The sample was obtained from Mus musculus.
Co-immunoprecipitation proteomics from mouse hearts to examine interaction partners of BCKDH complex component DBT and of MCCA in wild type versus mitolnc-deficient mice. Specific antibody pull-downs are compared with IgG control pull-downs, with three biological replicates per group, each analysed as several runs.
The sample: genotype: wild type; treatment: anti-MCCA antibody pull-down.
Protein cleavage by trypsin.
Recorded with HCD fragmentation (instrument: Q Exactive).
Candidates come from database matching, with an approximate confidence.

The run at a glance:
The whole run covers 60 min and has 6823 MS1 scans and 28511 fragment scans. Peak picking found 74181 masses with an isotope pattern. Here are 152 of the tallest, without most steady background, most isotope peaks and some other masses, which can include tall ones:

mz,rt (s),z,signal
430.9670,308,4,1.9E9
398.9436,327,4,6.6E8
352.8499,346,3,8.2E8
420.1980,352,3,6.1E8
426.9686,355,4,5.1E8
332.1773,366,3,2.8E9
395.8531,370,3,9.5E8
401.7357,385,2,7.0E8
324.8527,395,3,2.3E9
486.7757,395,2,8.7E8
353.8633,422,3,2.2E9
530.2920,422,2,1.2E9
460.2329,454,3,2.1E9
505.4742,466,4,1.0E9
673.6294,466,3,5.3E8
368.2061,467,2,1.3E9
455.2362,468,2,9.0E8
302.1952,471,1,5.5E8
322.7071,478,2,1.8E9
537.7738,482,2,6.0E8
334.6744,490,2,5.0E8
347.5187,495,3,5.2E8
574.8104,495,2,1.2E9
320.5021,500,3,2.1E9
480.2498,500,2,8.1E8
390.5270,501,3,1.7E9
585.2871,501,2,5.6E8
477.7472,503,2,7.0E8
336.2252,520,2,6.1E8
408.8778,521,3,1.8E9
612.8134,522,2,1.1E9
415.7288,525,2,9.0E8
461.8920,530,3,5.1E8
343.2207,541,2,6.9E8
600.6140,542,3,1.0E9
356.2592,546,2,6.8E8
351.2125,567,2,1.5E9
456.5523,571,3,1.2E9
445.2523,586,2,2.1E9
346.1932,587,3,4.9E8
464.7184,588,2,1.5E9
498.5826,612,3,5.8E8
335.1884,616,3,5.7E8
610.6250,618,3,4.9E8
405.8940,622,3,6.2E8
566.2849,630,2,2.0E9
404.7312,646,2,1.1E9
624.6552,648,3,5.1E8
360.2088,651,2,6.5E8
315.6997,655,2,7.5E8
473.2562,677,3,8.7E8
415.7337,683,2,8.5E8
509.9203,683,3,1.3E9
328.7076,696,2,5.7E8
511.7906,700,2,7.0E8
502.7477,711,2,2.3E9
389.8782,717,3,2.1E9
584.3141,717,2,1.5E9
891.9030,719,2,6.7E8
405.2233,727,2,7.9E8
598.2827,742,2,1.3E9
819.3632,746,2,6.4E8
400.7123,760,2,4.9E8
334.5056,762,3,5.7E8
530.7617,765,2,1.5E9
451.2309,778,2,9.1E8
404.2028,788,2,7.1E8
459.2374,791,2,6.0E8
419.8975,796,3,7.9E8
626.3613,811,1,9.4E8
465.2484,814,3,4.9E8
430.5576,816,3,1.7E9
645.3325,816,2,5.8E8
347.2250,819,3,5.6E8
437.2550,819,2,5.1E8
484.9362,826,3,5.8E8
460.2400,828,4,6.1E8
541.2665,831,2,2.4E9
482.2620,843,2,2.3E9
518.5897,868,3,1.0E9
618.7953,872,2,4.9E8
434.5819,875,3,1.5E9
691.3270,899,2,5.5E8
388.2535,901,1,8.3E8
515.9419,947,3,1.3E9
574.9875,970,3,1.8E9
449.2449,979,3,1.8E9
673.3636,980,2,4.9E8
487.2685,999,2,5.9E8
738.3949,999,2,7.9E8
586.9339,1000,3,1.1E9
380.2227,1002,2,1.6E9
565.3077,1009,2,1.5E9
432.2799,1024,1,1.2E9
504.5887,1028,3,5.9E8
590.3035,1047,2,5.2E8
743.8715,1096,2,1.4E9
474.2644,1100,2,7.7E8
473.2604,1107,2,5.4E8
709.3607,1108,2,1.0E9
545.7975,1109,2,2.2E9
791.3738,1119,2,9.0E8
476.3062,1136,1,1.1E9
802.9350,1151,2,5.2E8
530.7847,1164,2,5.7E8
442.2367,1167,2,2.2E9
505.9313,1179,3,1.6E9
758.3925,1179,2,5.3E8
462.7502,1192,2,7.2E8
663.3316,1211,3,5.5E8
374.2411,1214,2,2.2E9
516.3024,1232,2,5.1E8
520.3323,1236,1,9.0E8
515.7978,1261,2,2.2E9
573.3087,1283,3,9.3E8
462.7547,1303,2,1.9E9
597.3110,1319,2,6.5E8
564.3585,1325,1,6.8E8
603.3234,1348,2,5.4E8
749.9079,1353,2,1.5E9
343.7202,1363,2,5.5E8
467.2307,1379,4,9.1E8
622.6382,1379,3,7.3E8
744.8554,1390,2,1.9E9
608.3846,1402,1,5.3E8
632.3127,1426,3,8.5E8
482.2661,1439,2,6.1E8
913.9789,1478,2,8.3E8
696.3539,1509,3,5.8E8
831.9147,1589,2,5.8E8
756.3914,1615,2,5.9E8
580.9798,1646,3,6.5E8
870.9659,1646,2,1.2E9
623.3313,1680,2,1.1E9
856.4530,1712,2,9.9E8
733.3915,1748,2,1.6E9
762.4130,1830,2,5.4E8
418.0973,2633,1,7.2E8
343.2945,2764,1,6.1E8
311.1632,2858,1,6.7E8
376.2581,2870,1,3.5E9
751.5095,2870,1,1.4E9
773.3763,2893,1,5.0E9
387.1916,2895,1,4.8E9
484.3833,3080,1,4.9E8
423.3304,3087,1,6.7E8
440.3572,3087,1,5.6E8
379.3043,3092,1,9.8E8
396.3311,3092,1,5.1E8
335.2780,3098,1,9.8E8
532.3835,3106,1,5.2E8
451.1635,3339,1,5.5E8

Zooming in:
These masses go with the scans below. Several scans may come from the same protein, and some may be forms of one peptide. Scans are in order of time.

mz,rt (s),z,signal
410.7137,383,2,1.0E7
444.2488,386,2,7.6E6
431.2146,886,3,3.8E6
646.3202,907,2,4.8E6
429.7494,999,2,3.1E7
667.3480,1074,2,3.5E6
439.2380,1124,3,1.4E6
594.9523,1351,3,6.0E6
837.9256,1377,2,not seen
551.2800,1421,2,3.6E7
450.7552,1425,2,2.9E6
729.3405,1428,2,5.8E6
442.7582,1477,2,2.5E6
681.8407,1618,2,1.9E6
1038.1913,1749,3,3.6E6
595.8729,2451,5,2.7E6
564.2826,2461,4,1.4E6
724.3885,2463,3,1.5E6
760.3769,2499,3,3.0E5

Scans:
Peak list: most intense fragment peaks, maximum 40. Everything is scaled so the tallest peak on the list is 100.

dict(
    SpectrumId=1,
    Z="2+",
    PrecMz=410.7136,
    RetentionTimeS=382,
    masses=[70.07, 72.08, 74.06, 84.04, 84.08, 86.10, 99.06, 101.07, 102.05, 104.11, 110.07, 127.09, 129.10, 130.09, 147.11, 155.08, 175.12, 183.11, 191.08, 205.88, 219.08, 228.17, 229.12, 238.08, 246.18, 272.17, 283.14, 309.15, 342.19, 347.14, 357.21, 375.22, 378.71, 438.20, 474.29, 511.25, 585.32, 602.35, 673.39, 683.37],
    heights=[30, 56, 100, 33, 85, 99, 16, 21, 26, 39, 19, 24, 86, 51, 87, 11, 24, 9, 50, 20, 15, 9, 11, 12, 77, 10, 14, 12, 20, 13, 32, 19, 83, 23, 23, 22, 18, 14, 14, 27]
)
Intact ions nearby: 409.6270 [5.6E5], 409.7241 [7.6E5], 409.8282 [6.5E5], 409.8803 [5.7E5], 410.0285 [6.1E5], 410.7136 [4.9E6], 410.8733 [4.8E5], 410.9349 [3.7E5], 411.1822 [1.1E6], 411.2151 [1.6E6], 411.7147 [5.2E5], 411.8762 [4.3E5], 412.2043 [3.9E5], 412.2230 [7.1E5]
Putative IDs:
* M[Oxidation]AQVEVK (almost certain, 99%)
Source protein: Laminin subunit beta-1 (Lamb1, P02469)
Fragment ions: {"147.11": "y1", "246.18": "y2", "375.22": "y3", "474.29": "y4", "602.35": "y5", "673.39": "y6", "219.08": "b2", "347.14": "b3", "129.10": "y1-H2O", "130.09": "y1-NH3", "228.17": "y2-H2O", "357.21": "y3-H2O", "585.32": "y5-NH3", "155.08": "b2-CH4SO", "283.14": "b3-CH4SO", "511.25": "b5-CH4SO", "191.08": "a2", "378.71": "precursor-CH4SO(2+)", "72.08": "V immonium", "84.04": "E-H2O immonium", "84.08": "K-NH3 immonium", "101.07": "Q immonium", "102.05": "E immonium"}

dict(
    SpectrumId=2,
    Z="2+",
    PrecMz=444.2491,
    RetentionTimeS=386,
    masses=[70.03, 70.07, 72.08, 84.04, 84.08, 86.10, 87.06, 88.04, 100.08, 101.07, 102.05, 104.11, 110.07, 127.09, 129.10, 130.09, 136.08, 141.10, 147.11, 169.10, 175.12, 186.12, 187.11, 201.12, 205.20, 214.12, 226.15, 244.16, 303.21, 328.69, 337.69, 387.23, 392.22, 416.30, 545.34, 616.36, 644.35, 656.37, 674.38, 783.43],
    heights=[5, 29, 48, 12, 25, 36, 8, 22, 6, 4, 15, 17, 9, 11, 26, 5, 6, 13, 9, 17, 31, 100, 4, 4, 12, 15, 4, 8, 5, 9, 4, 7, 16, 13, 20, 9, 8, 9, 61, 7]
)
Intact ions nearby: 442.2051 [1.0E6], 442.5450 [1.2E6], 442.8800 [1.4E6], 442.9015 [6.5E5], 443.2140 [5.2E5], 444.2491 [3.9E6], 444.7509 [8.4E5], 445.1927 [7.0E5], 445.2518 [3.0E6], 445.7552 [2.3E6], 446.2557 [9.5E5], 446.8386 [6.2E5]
Putative IDs:
* NVEELKR (almost certain, 99%)
Source protein: Laminin subunit beta-1 (Lamb1, P02469)
Fragment ions: {"175.12": "y1", "303.21": "y2", "416.30": "y3", "545.34": "y4", "674.38": "y5", "337.69": "y5(2+)", "387.23": "y6(2+)", "214.12": "b2", "656.37": "y5-H2O", "328.69": "y5-H2O(2+)", "87.06": "a1", "186.12": "a2", "72.08": "V immonium", "84.04": "E-H2O immonium", "84.08": "K-NH3 immonium", "86.10": "L/I immonium", "102.05": "E immonium"}

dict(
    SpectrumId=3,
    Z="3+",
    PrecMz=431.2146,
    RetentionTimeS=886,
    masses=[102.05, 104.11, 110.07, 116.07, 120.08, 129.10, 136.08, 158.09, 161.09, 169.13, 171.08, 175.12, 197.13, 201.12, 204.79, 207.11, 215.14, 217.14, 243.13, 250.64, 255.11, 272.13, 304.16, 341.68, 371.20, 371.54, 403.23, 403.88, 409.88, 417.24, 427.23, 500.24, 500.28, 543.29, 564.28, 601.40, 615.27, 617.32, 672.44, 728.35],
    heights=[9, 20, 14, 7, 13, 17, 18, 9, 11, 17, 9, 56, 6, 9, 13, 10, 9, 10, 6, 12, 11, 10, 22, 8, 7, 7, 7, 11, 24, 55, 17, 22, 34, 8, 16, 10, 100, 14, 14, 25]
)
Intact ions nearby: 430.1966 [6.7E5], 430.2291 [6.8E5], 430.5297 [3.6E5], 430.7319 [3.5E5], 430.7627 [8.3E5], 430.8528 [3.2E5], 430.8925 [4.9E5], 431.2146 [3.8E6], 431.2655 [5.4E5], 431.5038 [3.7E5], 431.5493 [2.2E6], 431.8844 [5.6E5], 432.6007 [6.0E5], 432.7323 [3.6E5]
Putative IDs:
* DRVEDLM[Oxidation]LER (almost certain, 99%)
Source protein: Laminin subunit beta-1 (Lamb1, P02469)
Fragment ions: {"175.12": "y1", "304.16": "y2", "417.24": "y3", "564.28": "y4", "272.13": "b2", "371.20": "b3", "500.24": "b4", "615.27": "b5", "728.35": "b6", "158.09": "y1-NH3", "500.28": "y4-CH4SO", "255.11": "b2-NH3", "409.88": "precursor-CH4SO(3+)", "215.14": "LE-CO internal", "243.13": "LE internal", "102.05": "E immonium"}

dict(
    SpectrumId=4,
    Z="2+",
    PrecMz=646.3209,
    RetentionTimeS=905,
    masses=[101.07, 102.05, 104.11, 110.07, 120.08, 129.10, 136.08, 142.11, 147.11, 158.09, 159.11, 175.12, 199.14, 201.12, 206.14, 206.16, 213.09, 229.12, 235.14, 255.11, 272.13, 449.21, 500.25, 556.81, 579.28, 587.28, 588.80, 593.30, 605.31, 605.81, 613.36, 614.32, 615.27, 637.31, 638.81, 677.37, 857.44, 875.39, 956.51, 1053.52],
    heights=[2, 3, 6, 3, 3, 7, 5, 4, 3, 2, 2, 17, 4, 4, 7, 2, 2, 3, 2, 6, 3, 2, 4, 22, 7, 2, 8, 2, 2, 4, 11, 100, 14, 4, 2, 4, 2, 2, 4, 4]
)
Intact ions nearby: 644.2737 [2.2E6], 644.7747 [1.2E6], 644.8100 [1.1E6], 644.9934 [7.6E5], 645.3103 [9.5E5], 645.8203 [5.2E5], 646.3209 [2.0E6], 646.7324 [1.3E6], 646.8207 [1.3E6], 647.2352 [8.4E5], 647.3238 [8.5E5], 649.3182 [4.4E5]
Same neutral mass as scan 3, in a different charge state and at about the same time. Shared peaks include that scan's b2, b4, b5 and y1.
Putative IDs:
* DRVEDLM[Oxidation]LER (almost certain, 99%)
Source protein: Laminin subunit beta-1 (Lamb1, P02469)
Fragment ions: {"175.12": "y1", "677.37": "y5", "588.80": "y9(2+)", "272.13": "b2", "500.25": "b4", "615.27": "b5", "875.39": "b7", "158.09": "y1-NH3", "613.36": "y5-CH4SO", "857.44": "y7-CH4SO", "956.51": "y8-CH4SO", "556.81": "y9-CH4SO(2+)", "255.11": "b2-NH3", "1053.52": "b9-CH4SO", "587.28": "a5", "614.32": "precursor-CH4SO(2+)", "637.31": "precursor-H2O(2+)", "102.05": "E immonium"}

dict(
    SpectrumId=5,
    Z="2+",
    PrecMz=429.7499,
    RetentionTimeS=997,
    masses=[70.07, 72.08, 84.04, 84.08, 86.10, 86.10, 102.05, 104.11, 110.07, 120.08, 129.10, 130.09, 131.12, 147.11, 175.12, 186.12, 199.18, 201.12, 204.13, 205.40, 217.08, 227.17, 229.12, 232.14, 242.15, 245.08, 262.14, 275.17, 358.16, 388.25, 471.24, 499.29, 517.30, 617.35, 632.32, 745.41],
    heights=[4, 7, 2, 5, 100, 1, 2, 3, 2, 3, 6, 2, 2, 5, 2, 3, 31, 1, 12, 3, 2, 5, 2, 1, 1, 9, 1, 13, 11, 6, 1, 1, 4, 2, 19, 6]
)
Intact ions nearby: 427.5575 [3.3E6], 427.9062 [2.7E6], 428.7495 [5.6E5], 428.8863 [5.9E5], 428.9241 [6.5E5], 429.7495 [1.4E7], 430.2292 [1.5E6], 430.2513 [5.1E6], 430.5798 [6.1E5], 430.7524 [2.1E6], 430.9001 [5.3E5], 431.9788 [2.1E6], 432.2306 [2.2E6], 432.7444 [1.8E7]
Putative IDs:
* LLDELAGK (almost certain, 99%)
Source protein: Laminin subunit beta-1 (Lamb1, P02469)
Fragment ions: {"147.11": "y1", "204.13": "y2", "275.17": "y3", "388.25": "y4", "517.30": "y5", "632.32": "y6", "745.41": "y7", "227.17": "b2", "471.24": "b4", "129.10": "y1-H2O", "130.09": "y1-NH3", "186.12": "y2-H2O", "499.29": "y5-H2O", "199.18": "a2", "201.12": "LD-CO internal", "217.08": "DE-CO internal", "229.12": "LD internal", "242.15": "LAG internal", "245.08": "DE internal", "358.16": "LDE internal", "84.04": "E-H2O immonium", "84.08": "K-NH3 immonium", "86.10": "L/I immonium", "102.05": "E immonium"}

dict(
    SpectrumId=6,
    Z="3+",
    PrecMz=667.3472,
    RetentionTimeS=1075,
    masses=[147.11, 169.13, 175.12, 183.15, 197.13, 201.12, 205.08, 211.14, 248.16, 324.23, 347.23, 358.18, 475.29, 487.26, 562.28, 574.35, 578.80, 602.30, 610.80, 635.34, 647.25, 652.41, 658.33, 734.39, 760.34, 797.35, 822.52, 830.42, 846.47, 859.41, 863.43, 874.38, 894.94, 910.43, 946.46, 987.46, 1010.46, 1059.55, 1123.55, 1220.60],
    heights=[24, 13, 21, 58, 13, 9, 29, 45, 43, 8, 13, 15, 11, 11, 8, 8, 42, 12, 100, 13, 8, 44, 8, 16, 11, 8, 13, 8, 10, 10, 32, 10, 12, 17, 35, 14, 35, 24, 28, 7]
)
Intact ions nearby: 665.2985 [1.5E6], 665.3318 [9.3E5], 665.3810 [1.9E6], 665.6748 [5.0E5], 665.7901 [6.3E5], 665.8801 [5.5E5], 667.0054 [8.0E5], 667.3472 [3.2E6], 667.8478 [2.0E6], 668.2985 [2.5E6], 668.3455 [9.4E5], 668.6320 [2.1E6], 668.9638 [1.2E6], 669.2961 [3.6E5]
Putative IDs: unidentified

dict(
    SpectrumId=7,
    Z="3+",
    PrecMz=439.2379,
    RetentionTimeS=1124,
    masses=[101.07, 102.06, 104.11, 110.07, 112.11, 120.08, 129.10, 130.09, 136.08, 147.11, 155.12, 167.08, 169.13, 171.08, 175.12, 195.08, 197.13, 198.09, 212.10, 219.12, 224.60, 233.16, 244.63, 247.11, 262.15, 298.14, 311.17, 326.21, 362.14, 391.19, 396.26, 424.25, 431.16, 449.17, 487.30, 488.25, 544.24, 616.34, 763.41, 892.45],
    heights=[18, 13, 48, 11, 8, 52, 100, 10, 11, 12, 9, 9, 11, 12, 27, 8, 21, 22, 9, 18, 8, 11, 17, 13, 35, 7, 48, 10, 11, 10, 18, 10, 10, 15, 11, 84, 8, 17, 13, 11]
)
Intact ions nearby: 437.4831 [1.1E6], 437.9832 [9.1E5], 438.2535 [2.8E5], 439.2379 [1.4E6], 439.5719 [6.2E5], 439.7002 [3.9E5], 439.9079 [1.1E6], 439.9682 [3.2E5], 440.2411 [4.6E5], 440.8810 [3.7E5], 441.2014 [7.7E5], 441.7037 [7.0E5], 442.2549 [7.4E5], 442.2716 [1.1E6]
Putative IDs:
* [Delta:H(2)C(2)]-LGNIEFKPESR (highly likely, 90%)
Source protein: Unconventional myosin-Ib (Myo1b, P46735)
Fragment ions: {"175.12": "y1", "262.15": "y2", "391.19": "y3", "488.25": "y4", "244.63": "y4(2+)", "616.34": "y5", "763.41": "y6", "892.45": "y7", "197.13": "b2", "311.17": "b3", "424.25": "b4", "112.11": "a1", "169.13": "a2", "396.26": "a4", "102.06": "E immonium", "120.08": "F immonium"}

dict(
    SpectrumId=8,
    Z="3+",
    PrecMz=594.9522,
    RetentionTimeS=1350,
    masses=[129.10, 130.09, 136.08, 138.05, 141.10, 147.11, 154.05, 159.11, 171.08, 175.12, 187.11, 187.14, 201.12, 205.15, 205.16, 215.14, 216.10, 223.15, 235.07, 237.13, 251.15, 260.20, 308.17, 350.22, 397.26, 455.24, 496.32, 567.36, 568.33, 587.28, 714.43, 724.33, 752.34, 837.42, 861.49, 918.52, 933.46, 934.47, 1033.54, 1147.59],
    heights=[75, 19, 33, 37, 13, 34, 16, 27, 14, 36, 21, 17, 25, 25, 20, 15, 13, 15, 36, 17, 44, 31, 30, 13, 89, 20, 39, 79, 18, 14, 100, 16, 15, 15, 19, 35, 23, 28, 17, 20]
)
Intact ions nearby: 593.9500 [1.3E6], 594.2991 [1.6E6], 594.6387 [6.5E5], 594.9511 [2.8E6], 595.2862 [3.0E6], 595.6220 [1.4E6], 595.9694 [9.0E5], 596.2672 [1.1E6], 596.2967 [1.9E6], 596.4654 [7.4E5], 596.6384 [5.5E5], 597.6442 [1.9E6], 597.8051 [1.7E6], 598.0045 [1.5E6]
Putative IDs:
* VSM[Oxidation]SSQNDGFFAVHLK (almost certain, 99%)
Source protein: Unconventional myosin-Ib (Myo1b, P46735)
Fragment ions: {"147.11": "y1", "260.20": "y2", "397.26": "y3", "496.32": "y4", "567.36": "y5", "714.43": "y6", "861.49": "y7", "918.52": "y8", "1033.54": "y9", "1147.59": "y10", "187.11": "b2", "129.10": "y1-H2O", "130.09": "y1-NH3", "159.11": "a2", "216.10": "SQ internal", "223.15": "HL-CO internal", "235.07": "SM[Oxidation] internal", "237.13": "VH internal", "251.15": "HL internal", "308.17": "AVH internal", "350.22": "VHL internal", "455.24": "FAVH internal"}

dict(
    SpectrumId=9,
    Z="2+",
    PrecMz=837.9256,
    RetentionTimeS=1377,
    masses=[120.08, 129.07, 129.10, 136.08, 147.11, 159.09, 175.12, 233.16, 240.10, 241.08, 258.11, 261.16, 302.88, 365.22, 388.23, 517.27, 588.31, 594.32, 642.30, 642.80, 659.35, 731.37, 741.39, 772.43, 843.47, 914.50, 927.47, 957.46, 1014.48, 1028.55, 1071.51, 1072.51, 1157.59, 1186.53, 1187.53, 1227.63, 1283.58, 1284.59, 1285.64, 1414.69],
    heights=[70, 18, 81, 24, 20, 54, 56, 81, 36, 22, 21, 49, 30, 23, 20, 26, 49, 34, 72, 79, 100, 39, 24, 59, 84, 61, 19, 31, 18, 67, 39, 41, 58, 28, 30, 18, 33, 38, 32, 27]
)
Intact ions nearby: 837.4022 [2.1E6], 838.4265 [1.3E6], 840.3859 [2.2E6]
Putative IDs:
* FLEQQ[Deamidated]NAALAAEVNR (highly likely, 95%)
Source protein: Desmin (Des, P31001)
Fragment ions: {"175.12": "y1", "388.23": "y3", "517.27": "y4", "588.31": "y5", "659.35": "y6", "772.43": "y7", "843.47": "y8", "914.50": "y9", "1028.55": "y10", "1157.59": "y11", "1285.64": "y12", "1414.69": "y13", "261.16": "b2", "233.16": "a2", "240.10": "EQ-H2O internal", "258.11": "EQ internal", "120.08": "F immonium"}

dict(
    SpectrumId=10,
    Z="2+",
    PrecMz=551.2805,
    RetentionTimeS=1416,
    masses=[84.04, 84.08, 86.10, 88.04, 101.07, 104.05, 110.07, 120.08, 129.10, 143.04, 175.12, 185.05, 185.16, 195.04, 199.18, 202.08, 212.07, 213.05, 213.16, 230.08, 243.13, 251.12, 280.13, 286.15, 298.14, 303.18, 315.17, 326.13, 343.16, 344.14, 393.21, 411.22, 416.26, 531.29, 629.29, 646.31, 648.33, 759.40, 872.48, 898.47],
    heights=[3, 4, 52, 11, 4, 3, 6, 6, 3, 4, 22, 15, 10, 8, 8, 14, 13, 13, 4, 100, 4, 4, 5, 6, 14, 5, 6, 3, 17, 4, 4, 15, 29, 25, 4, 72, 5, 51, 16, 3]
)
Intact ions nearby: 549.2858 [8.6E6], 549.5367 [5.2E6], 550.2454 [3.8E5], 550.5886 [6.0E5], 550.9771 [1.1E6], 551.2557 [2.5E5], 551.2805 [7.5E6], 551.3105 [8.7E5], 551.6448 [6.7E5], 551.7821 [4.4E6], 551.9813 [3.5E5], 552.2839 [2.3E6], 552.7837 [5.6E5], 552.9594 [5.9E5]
Putative IDs:
* DNLIDDLQR (almost certain, 99%)
Source protein: Desmin (Des, P31001)
Fragment ions: {"175.12": "y1", "303.18": "y2", "416.26": "y3", "531.29": "y4", "646.31": "y5", "759.40": "y6", "872.48": "y7", "230.08": "b2", "343.16": "b3", "286.15": "y2-NH3", "629.29": "y5-NH3", "212.07": "b2-H2O", "213.05": "b2-NH3", "326.13": "b3-NH3", "88.04": "a1", "202.08": "a2", "315.17": "a3", "344.14": "IDD internal", "84.04": "Q-NH3 immonium", "86.10": "L/I immonium", "101.07": "Q immonium"}

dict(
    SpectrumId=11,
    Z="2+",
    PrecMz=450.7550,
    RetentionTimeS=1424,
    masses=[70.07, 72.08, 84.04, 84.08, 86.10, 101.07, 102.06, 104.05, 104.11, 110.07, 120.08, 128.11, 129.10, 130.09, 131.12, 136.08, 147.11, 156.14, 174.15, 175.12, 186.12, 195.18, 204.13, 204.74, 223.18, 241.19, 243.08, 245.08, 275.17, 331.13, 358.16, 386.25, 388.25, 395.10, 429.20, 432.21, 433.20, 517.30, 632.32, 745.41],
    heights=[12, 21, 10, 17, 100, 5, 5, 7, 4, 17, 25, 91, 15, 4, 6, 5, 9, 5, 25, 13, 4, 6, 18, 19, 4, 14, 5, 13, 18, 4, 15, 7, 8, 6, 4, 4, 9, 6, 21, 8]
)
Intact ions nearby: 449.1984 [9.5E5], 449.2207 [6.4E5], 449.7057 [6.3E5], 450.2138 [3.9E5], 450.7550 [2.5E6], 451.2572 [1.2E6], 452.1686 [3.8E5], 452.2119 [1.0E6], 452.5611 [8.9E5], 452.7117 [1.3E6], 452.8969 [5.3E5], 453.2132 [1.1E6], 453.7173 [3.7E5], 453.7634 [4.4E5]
Compared with scan 5, this peptide measures about 42.01 Da heavier. Recurring here: that scan's y1, y2, y3, y4, y5, y6 and y7.
Putative IDs:
* [Acetyl]-LLDELAGK (highly likely, 90%)
Source protein: Laminin subunit beta-1 (Lamb1, P02469)
Fragment ions: {"147.11": "y1", "204.13": "y2", "275.17": "y3", "388.25": "y4", "517.30": "y5", "632.32": "y6", "745.41": "y7", "129.10": "y1-H2O", "130.09": "y1-NH3", "186.12": "y2-H2O", "128.11": "a1", "241.19": "a2", "245.08": "DE internal", "358.16": "LDE internal", "429.20": "DELA internal", "84.04": "E-H2O immonium", "84.08": "K-NH3 immonium", "86.10": "L/I immonium", "102.06": "E immonium"}

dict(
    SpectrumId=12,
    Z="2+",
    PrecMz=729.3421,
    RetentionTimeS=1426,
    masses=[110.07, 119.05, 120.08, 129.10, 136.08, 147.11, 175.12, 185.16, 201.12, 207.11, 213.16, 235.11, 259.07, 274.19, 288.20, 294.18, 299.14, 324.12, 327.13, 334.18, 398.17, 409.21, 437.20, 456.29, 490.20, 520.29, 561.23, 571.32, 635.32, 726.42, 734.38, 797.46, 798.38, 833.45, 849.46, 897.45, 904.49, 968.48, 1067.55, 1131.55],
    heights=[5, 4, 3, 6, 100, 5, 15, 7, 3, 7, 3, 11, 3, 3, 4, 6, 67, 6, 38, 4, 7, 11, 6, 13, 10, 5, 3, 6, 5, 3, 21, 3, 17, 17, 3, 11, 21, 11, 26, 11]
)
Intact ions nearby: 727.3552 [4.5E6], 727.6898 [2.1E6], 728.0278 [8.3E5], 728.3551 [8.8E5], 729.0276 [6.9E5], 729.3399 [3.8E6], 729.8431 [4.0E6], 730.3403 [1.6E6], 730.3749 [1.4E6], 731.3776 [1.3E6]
Putative IDs:
* YYYAVYDM[Oxidation]VVR (almost certain, 99%)
Source protein: Laminin subunit beta-1 (Lamb1, P02469)
Fragment ions: {"175.12": "y1", "274.19": "y2", "520.29": "y4", "635.32": "y5", "798.38": "y6", "897.45": "y7", "968.48": "y8", "1131.55": "y9", "327.13": "b2", "490.20": "b3", "561.23": "b4", "456.29": "y4-CH4SO", "571.32": "y5-CH4SO", "734.38": "y6-CH4SO", "833.45": "y7-CH4SO", "904.49": "y8-CH4SO", "1067.55": "y9-CH4SO", "299.14": "a2", "207.11": "YA-CO internal", "235.11": "YA internal", "334.18": "YAV internal", "398.17": "YYA internal", "136.08": "Y immonium"}

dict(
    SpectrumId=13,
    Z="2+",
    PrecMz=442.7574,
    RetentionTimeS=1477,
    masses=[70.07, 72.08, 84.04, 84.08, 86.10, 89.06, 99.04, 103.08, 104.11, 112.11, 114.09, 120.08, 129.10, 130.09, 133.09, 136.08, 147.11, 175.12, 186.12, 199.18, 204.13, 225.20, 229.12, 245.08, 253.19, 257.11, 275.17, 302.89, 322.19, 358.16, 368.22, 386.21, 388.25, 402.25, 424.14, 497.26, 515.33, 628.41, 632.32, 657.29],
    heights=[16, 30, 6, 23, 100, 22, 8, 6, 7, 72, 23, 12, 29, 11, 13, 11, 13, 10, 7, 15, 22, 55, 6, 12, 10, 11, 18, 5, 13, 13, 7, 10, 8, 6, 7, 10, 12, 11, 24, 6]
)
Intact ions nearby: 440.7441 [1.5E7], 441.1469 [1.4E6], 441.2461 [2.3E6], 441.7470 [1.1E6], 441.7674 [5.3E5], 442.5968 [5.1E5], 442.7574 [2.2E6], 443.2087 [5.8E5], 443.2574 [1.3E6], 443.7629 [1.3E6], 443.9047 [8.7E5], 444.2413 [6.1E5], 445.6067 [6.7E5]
Against scan 5, the neutral mass is about 26.01 Da heavier. The peaks in common include that scan's y1, y2, y3, y4 and y6. Shifted by that mass: that scan's b2 to 253.19, b4 to 497.26.
Putative IDs:
* [Delta:H(2)C(2)]-LLDELAGK (highly likely, 85%)
Source protein: Laminin subunit beta-1 (Lamb1, P02469)
Fragment ions: {"147.11": "y1", "204.13": "y2", "275.17": "y3", "388.25": "y4", "632.32": "y6", "253.19": "b2", "368.22": "b3", "497.26": "b4", "129.10": "y1-H2O", "130.09": "y1-NH3", "186.12": "y2-H2O", "112.11": "a1", "225.20": "a2", "229.12": "LD internal", "245.08": "DE internal", "358.16": "LDE internal", "84.04": "E-H2O immonium", "84.08": "K-NH3 immonium", "86.10": "L/I immonium"}

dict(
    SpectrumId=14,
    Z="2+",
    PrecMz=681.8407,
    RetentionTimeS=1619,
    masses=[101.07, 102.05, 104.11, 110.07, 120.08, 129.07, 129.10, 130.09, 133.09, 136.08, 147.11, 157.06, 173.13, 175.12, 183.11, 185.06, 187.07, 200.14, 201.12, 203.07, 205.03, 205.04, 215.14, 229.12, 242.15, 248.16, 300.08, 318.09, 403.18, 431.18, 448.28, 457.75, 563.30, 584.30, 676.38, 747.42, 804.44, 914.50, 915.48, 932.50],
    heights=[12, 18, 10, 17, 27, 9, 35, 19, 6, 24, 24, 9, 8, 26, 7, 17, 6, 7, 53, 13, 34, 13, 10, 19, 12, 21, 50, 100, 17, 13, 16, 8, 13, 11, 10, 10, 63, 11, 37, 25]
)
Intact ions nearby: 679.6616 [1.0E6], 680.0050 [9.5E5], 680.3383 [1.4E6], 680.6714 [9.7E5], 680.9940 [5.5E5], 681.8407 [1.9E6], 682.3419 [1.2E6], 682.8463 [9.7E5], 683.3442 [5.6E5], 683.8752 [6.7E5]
Putative IDs:
* N[Deamidated]SDIQGALDSITK (almost certain, 98%)
Source protein: Laminin subunit beta-1 (Lamb1, P02469)
Fragment ions: {"147.11": "y1", "248.16": "y2", "448.28": "y4", "563.30": "y5", "676.38": "y6", "747.42": "y7", "804.44": "y8", "932.50": "y9", "203.07": "b2", "318.09": "b3", "431.18": "b4", "129.10": "y1-H2O", "130.09": "y1-NH3", "914.50": "y9-H2O", "915.48": "y9-NH3", "457.75": "y9-H2O(2+)", "185.06": "b2-H2O", "300.08": "b3-H2O", "403.18": "a4", "129.07": "GA internal", "173.13": "SI-CO internal", "183.11": "SI-H2O internal", "201.12": "SI internal", "215.14": "IT internal", "229.12": "DI internal", "242.15": "IQ internal", "101.07": "Q immonium"}

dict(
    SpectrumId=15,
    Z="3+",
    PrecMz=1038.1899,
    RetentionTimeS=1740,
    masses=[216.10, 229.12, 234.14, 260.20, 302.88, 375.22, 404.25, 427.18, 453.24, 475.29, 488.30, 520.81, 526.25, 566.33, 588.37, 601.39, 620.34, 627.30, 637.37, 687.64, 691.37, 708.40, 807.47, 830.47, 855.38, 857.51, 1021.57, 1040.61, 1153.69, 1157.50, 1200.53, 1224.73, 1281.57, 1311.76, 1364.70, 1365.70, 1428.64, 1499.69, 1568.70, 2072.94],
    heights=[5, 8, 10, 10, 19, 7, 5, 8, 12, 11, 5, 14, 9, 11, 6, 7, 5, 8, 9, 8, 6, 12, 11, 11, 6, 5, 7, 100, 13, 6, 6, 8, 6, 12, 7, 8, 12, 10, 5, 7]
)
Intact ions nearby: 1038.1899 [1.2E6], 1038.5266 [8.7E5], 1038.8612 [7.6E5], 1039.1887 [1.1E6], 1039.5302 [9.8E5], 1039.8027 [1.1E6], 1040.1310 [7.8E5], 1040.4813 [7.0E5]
Putative IDs:
* EVESVTPEHC[Carbamidomethyl]IFASNTSALPINQIAAVSK (highly likely, 90%)
Source protein: Trifunctional enzyme subunit alpha, mitochondrial (Hadha, Q8BMS1)
Fragment ions: {"234.14": "y2", "404.25": "y4", "475.29": "y5", "588.37": "y6", "830.47": "y8", "1040.61": "y10", "520.81": "y10(2+)", "1153.69": "y11", "1224.73": "y12", "1311.76": "y13", "229.12": "b2", "1281.57": "b11", "1428.64": "b12", "1499.69": "b13", "2072.94": "b19", "427.18": "b4-H2O", "526.25": "b5-H2O", "627.30": "b6-H2O", "1568.70": "b14-H2O", "216.10": "NT internal", "453.24": "PINQ internal", "566.33": "PINQI internal", "637.37": "PINQIA internal"}

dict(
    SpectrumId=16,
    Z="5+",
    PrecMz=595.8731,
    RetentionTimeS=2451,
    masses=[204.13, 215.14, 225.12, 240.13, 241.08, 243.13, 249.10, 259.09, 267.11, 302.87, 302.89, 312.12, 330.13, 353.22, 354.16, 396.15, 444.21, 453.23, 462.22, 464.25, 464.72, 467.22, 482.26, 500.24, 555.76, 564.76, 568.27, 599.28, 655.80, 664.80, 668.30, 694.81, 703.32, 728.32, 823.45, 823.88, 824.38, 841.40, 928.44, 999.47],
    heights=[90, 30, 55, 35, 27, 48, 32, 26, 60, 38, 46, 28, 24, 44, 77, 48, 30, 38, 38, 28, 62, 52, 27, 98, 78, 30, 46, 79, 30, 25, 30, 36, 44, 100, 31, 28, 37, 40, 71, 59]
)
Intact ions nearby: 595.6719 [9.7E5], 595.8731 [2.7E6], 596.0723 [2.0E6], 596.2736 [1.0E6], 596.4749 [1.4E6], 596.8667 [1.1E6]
Putative IDs:
* QVEQEKC[Trioxidation]ELQAALEEAEASLEHEEGK (less likely, 20%)
* QVEQEKC[Trioxidation]EIQAALEEAEASLEHEEGK (less likely, 20%)
Source protein: Myosin-2 (Myh2, G3UW82) (or a close relative), if the peptide is right
Fragment ions for the leading candidate: {"204.13": "y2", "462.22": "y4", "599.28": "y5", "728.32": "y6", "841.40": "y7", "928.44": "y8", "464.72": "y8(2+)", "999.47": "y9", "500.24": "y9(2+)", "564.76": "y10(2+)", "664.80": "y12(2+)", "703.32": "b12(2+)", "824.38": "b14(2+)", "444.21": "y4-H2O", "555.76": "y10-H2O(2+)", "655.80": "y12-H2O(2+)", "467.22": "b4-H2O", "215.14": "EL-CO internal", "225.12": "EL-H2O internal", "241.08": "EE-H2O internal", "243.13": "EL internal", "249.10": "EH-H2O internal", "259.09": "EE internal", "267.11": "EH internal", "312.12": "EEA-H2O internal", "330.13": "EEA internal", "396.15": "EHE internal"}

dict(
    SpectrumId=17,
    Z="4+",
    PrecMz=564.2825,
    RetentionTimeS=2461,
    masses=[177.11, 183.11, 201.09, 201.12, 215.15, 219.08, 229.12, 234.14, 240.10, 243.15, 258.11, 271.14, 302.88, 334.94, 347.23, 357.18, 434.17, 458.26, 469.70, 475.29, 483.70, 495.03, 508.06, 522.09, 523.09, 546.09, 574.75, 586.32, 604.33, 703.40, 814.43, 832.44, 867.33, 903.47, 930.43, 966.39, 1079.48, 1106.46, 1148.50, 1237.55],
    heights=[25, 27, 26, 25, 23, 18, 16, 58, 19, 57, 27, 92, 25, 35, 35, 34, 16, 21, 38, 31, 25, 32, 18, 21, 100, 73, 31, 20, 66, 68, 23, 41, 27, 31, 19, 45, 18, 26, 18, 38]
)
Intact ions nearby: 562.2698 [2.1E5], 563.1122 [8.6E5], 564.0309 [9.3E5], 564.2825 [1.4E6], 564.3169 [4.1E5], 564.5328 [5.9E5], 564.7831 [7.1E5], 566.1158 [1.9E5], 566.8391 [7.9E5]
Putative IDs:
* AM[Oxidation]DFDRDVLSALAEVEQLSK as its M+1 isotope (almost certain, 99%)
Source protein: Laminin subunit beta-1 (Lamb1, P02469)
Fragment ions: {"234.14": "y2", "347.23": "y3", "475.29": "y4", "604.33": "y5", "703.40": "y6", "832.44": "y7", "903.47": "y8", "219.08": "b2", "867.33": "b7", "434.17": "b7(2+)", "966.39": "b8", "483.70": "b8(2+)", "1079.48": "b9", "1237.55": "b11", "458.26": "y4-NH3", "586.32": "y5-H2O", "814.43": "y7-H2O", "1148.50": "b10-H2O", "574.75": "b10-H2O(2+)", "183.11": "LS-H2O internal", "201.09": "AE internal", "201.12": "LS internal", "229.12": "EV internal", "240.10": "EQ-H2O internal", "258.11": "EQ internal", "357.18": "VEQ internal"}

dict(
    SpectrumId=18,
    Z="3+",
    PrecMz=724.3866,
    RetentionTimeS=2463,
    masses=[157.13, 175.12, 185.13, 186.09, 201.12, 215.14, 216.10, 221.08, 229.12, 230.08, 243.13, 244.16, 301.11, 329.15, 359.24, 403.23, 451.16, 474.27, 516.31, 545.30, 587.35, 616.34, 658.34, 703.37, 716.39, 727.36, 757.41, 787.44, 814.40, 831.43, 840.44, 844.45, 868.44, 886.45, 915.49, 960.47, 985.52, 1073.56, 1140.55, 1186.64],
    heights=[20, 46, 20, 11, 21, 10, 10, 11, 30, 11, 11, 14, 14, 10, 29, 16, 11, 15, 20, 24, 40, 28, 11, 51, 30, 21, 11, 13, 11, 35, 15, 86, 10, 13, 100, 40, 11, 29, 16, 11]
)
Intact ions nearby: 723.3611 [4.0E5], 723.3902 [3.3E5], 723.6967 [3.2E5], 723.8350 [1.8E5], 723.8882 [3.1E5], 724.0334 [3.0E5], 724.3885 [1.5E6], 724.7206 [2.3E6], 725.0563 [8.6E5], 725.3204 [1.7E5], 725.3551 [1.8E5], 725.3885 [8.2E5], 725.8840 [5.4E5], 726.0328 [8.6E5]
Putative IDs:
* VETLSQVEVILQ[Deamidated]QSAADIAR (almost certain, 98%)
Source protein: Laminin subunit beta-1 (Lamb1, P02469)
Fragment ions: {"175.12": "y1", "359.24": "y3", "474.27": "y4", "545.30": "y5", "616.34": "y6", "703.37": "y7", "831.43": "y8", "960.47": "y9", "1073.56": "y10", "1186.64": "y11", "229.12": "b2", "658.34": "b6", "757.41": "b7", "886.45": "b8", "985.52": "b9", "814.40": "y8-NH3", "868.44": "b8-H2O", "201.12": "a2", "157.13": "IA-CO internal", "185.13": "IA internal", "215.14": "TL internal", "216.10": "SQ internal", "243.13": "LQ[Deamidated] internal"}

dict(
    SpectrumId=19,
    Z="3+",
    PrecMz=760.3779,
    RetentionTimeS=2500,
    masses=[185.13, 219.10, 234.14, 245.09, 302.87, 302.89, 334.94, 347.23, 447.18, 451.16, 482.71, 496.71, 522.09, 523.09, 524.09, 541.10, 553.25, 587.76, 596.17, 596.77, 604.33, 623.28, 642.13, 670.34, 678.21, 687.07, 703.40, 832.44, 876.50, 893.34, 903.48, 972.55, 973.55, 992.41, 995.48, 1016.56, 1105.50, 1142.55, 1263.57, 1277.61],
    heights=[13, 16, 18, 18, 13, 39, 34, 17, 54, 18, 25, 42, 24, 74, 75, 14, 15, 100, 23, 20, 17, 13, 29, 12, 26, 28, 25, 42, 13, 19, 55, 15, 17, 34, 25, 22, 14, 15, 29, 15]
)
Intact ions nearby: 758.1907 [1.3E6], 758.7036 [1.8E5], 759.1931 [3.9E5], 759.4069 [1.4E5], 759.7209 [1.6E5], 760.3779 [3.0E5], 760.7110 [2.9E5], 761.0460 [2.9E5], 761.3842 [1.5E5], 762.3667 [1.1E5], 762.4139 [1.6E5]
Putative IDs:
* [Delta:H(2)C(2)]-AM[Oxidation]DFDRDVLSALAEVEQLSK (highly likely, 85%)
Source protein: Laminin subunit beta-1 (Lamb1, P02469)
Fragment ions: {"234.14": "y2", "347.23": "y3", "604.33": "y5", "703.40": "y6", "832.44": "y7", "903.48": "y8", "1016.56": "y9", "245.09": "b2", "893.34": "b7", "447.18": "b7(2+)", "992.41": "b8", "496.71": "b8(2+)", "1105.50": "b9", "553.25": "b9(2+)", "596.77": "b10(2+)", "1263.57": "b11", "587.76": "b10-H2O(2+)", "623.28": "b11-H2O(2+)", "185.13": "AL internal"}

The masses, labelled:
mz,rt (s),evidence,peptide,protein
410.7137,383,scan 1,M[Oxidation]AQVEVK,Lamb1
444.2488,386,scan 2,NVEELKR,Lamb1
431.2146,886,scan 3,DRVEDLM[Oxidation]LER,Lamb1
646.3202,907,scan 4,DRVEDLM[Oxidation]LER,Lamb1
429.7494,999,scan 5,LLDELAGK,Lamb1
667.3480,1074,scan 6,not assigned,-
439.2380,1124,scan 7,[Delta:H(2)C(2)]-LGNIEFKPESR,Myo1b
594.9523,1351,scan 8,VSM[Oxidation]SSQNDGFFAVHLK,Myo1b
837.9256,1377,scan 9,FLEQQ[Deamidated]NAALAAEVNR,Des
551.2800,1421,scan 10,DNLIDDLQR,Des
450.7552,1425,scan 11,[Acetyl]-LLDELAGK,Lamb1
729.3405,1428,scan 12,YYYAVYDM[Oxidation]VVR,Lamb1
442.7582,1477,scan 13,[Delta:H(2)C(2)]-LLDELAGK,Lamb1
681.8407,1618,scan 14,N[Deamidated]SDIQGALDSITK,Lamb1
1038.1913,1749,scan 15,EVESVTPEHC[Carbamidomethyl]IFASNTSALPINQIAAVSK,Hadha
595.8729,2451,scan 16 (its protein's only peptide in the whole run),QVEQEKC[Trioxidation]ELQAALEEAEASLEHEEGK (only a guess),"Myh2 (or a close relative), if the peptide is right (rests on one peptide)"
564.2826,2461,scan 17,AM[Oxidation]DFDRDVLSALAEVEQLSK as its M+1 isotope,Lamb1
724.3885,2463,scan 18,VETLSQVEVILQ[Deamidated]QSAADIAR,Lamb1
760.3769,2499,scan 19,[Delta:H(2)C(2)]-AM[Oxidation]DFDRDVLSALAEVEQLSK,Lamb1

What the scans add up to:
- Scans 1, 2, 3, 4, 5, 11, 12, 13, 14, 17, 18 and 19: 8 peptides of Laminin subunit beta-1 (Lamb1, P02469). These scans cover residues 258-268, 1264-1270, 1311-1323, 1354-1363, 1377-1384, 1444-1463, 1551-1570 and 1654-1660 of its 1786 residues.
- Scans 7 and 8: 2 peptides of Unconventional myosin-Ib (Myo1b, P46735). These scans cover residues 281-291 and 1008-1023 of its 1107 residues.
- Scans 9 and 10: 2 peptides of Desmin (Des, P31001). These scans cover residues 127-141 and 180-188 of its 469 residues.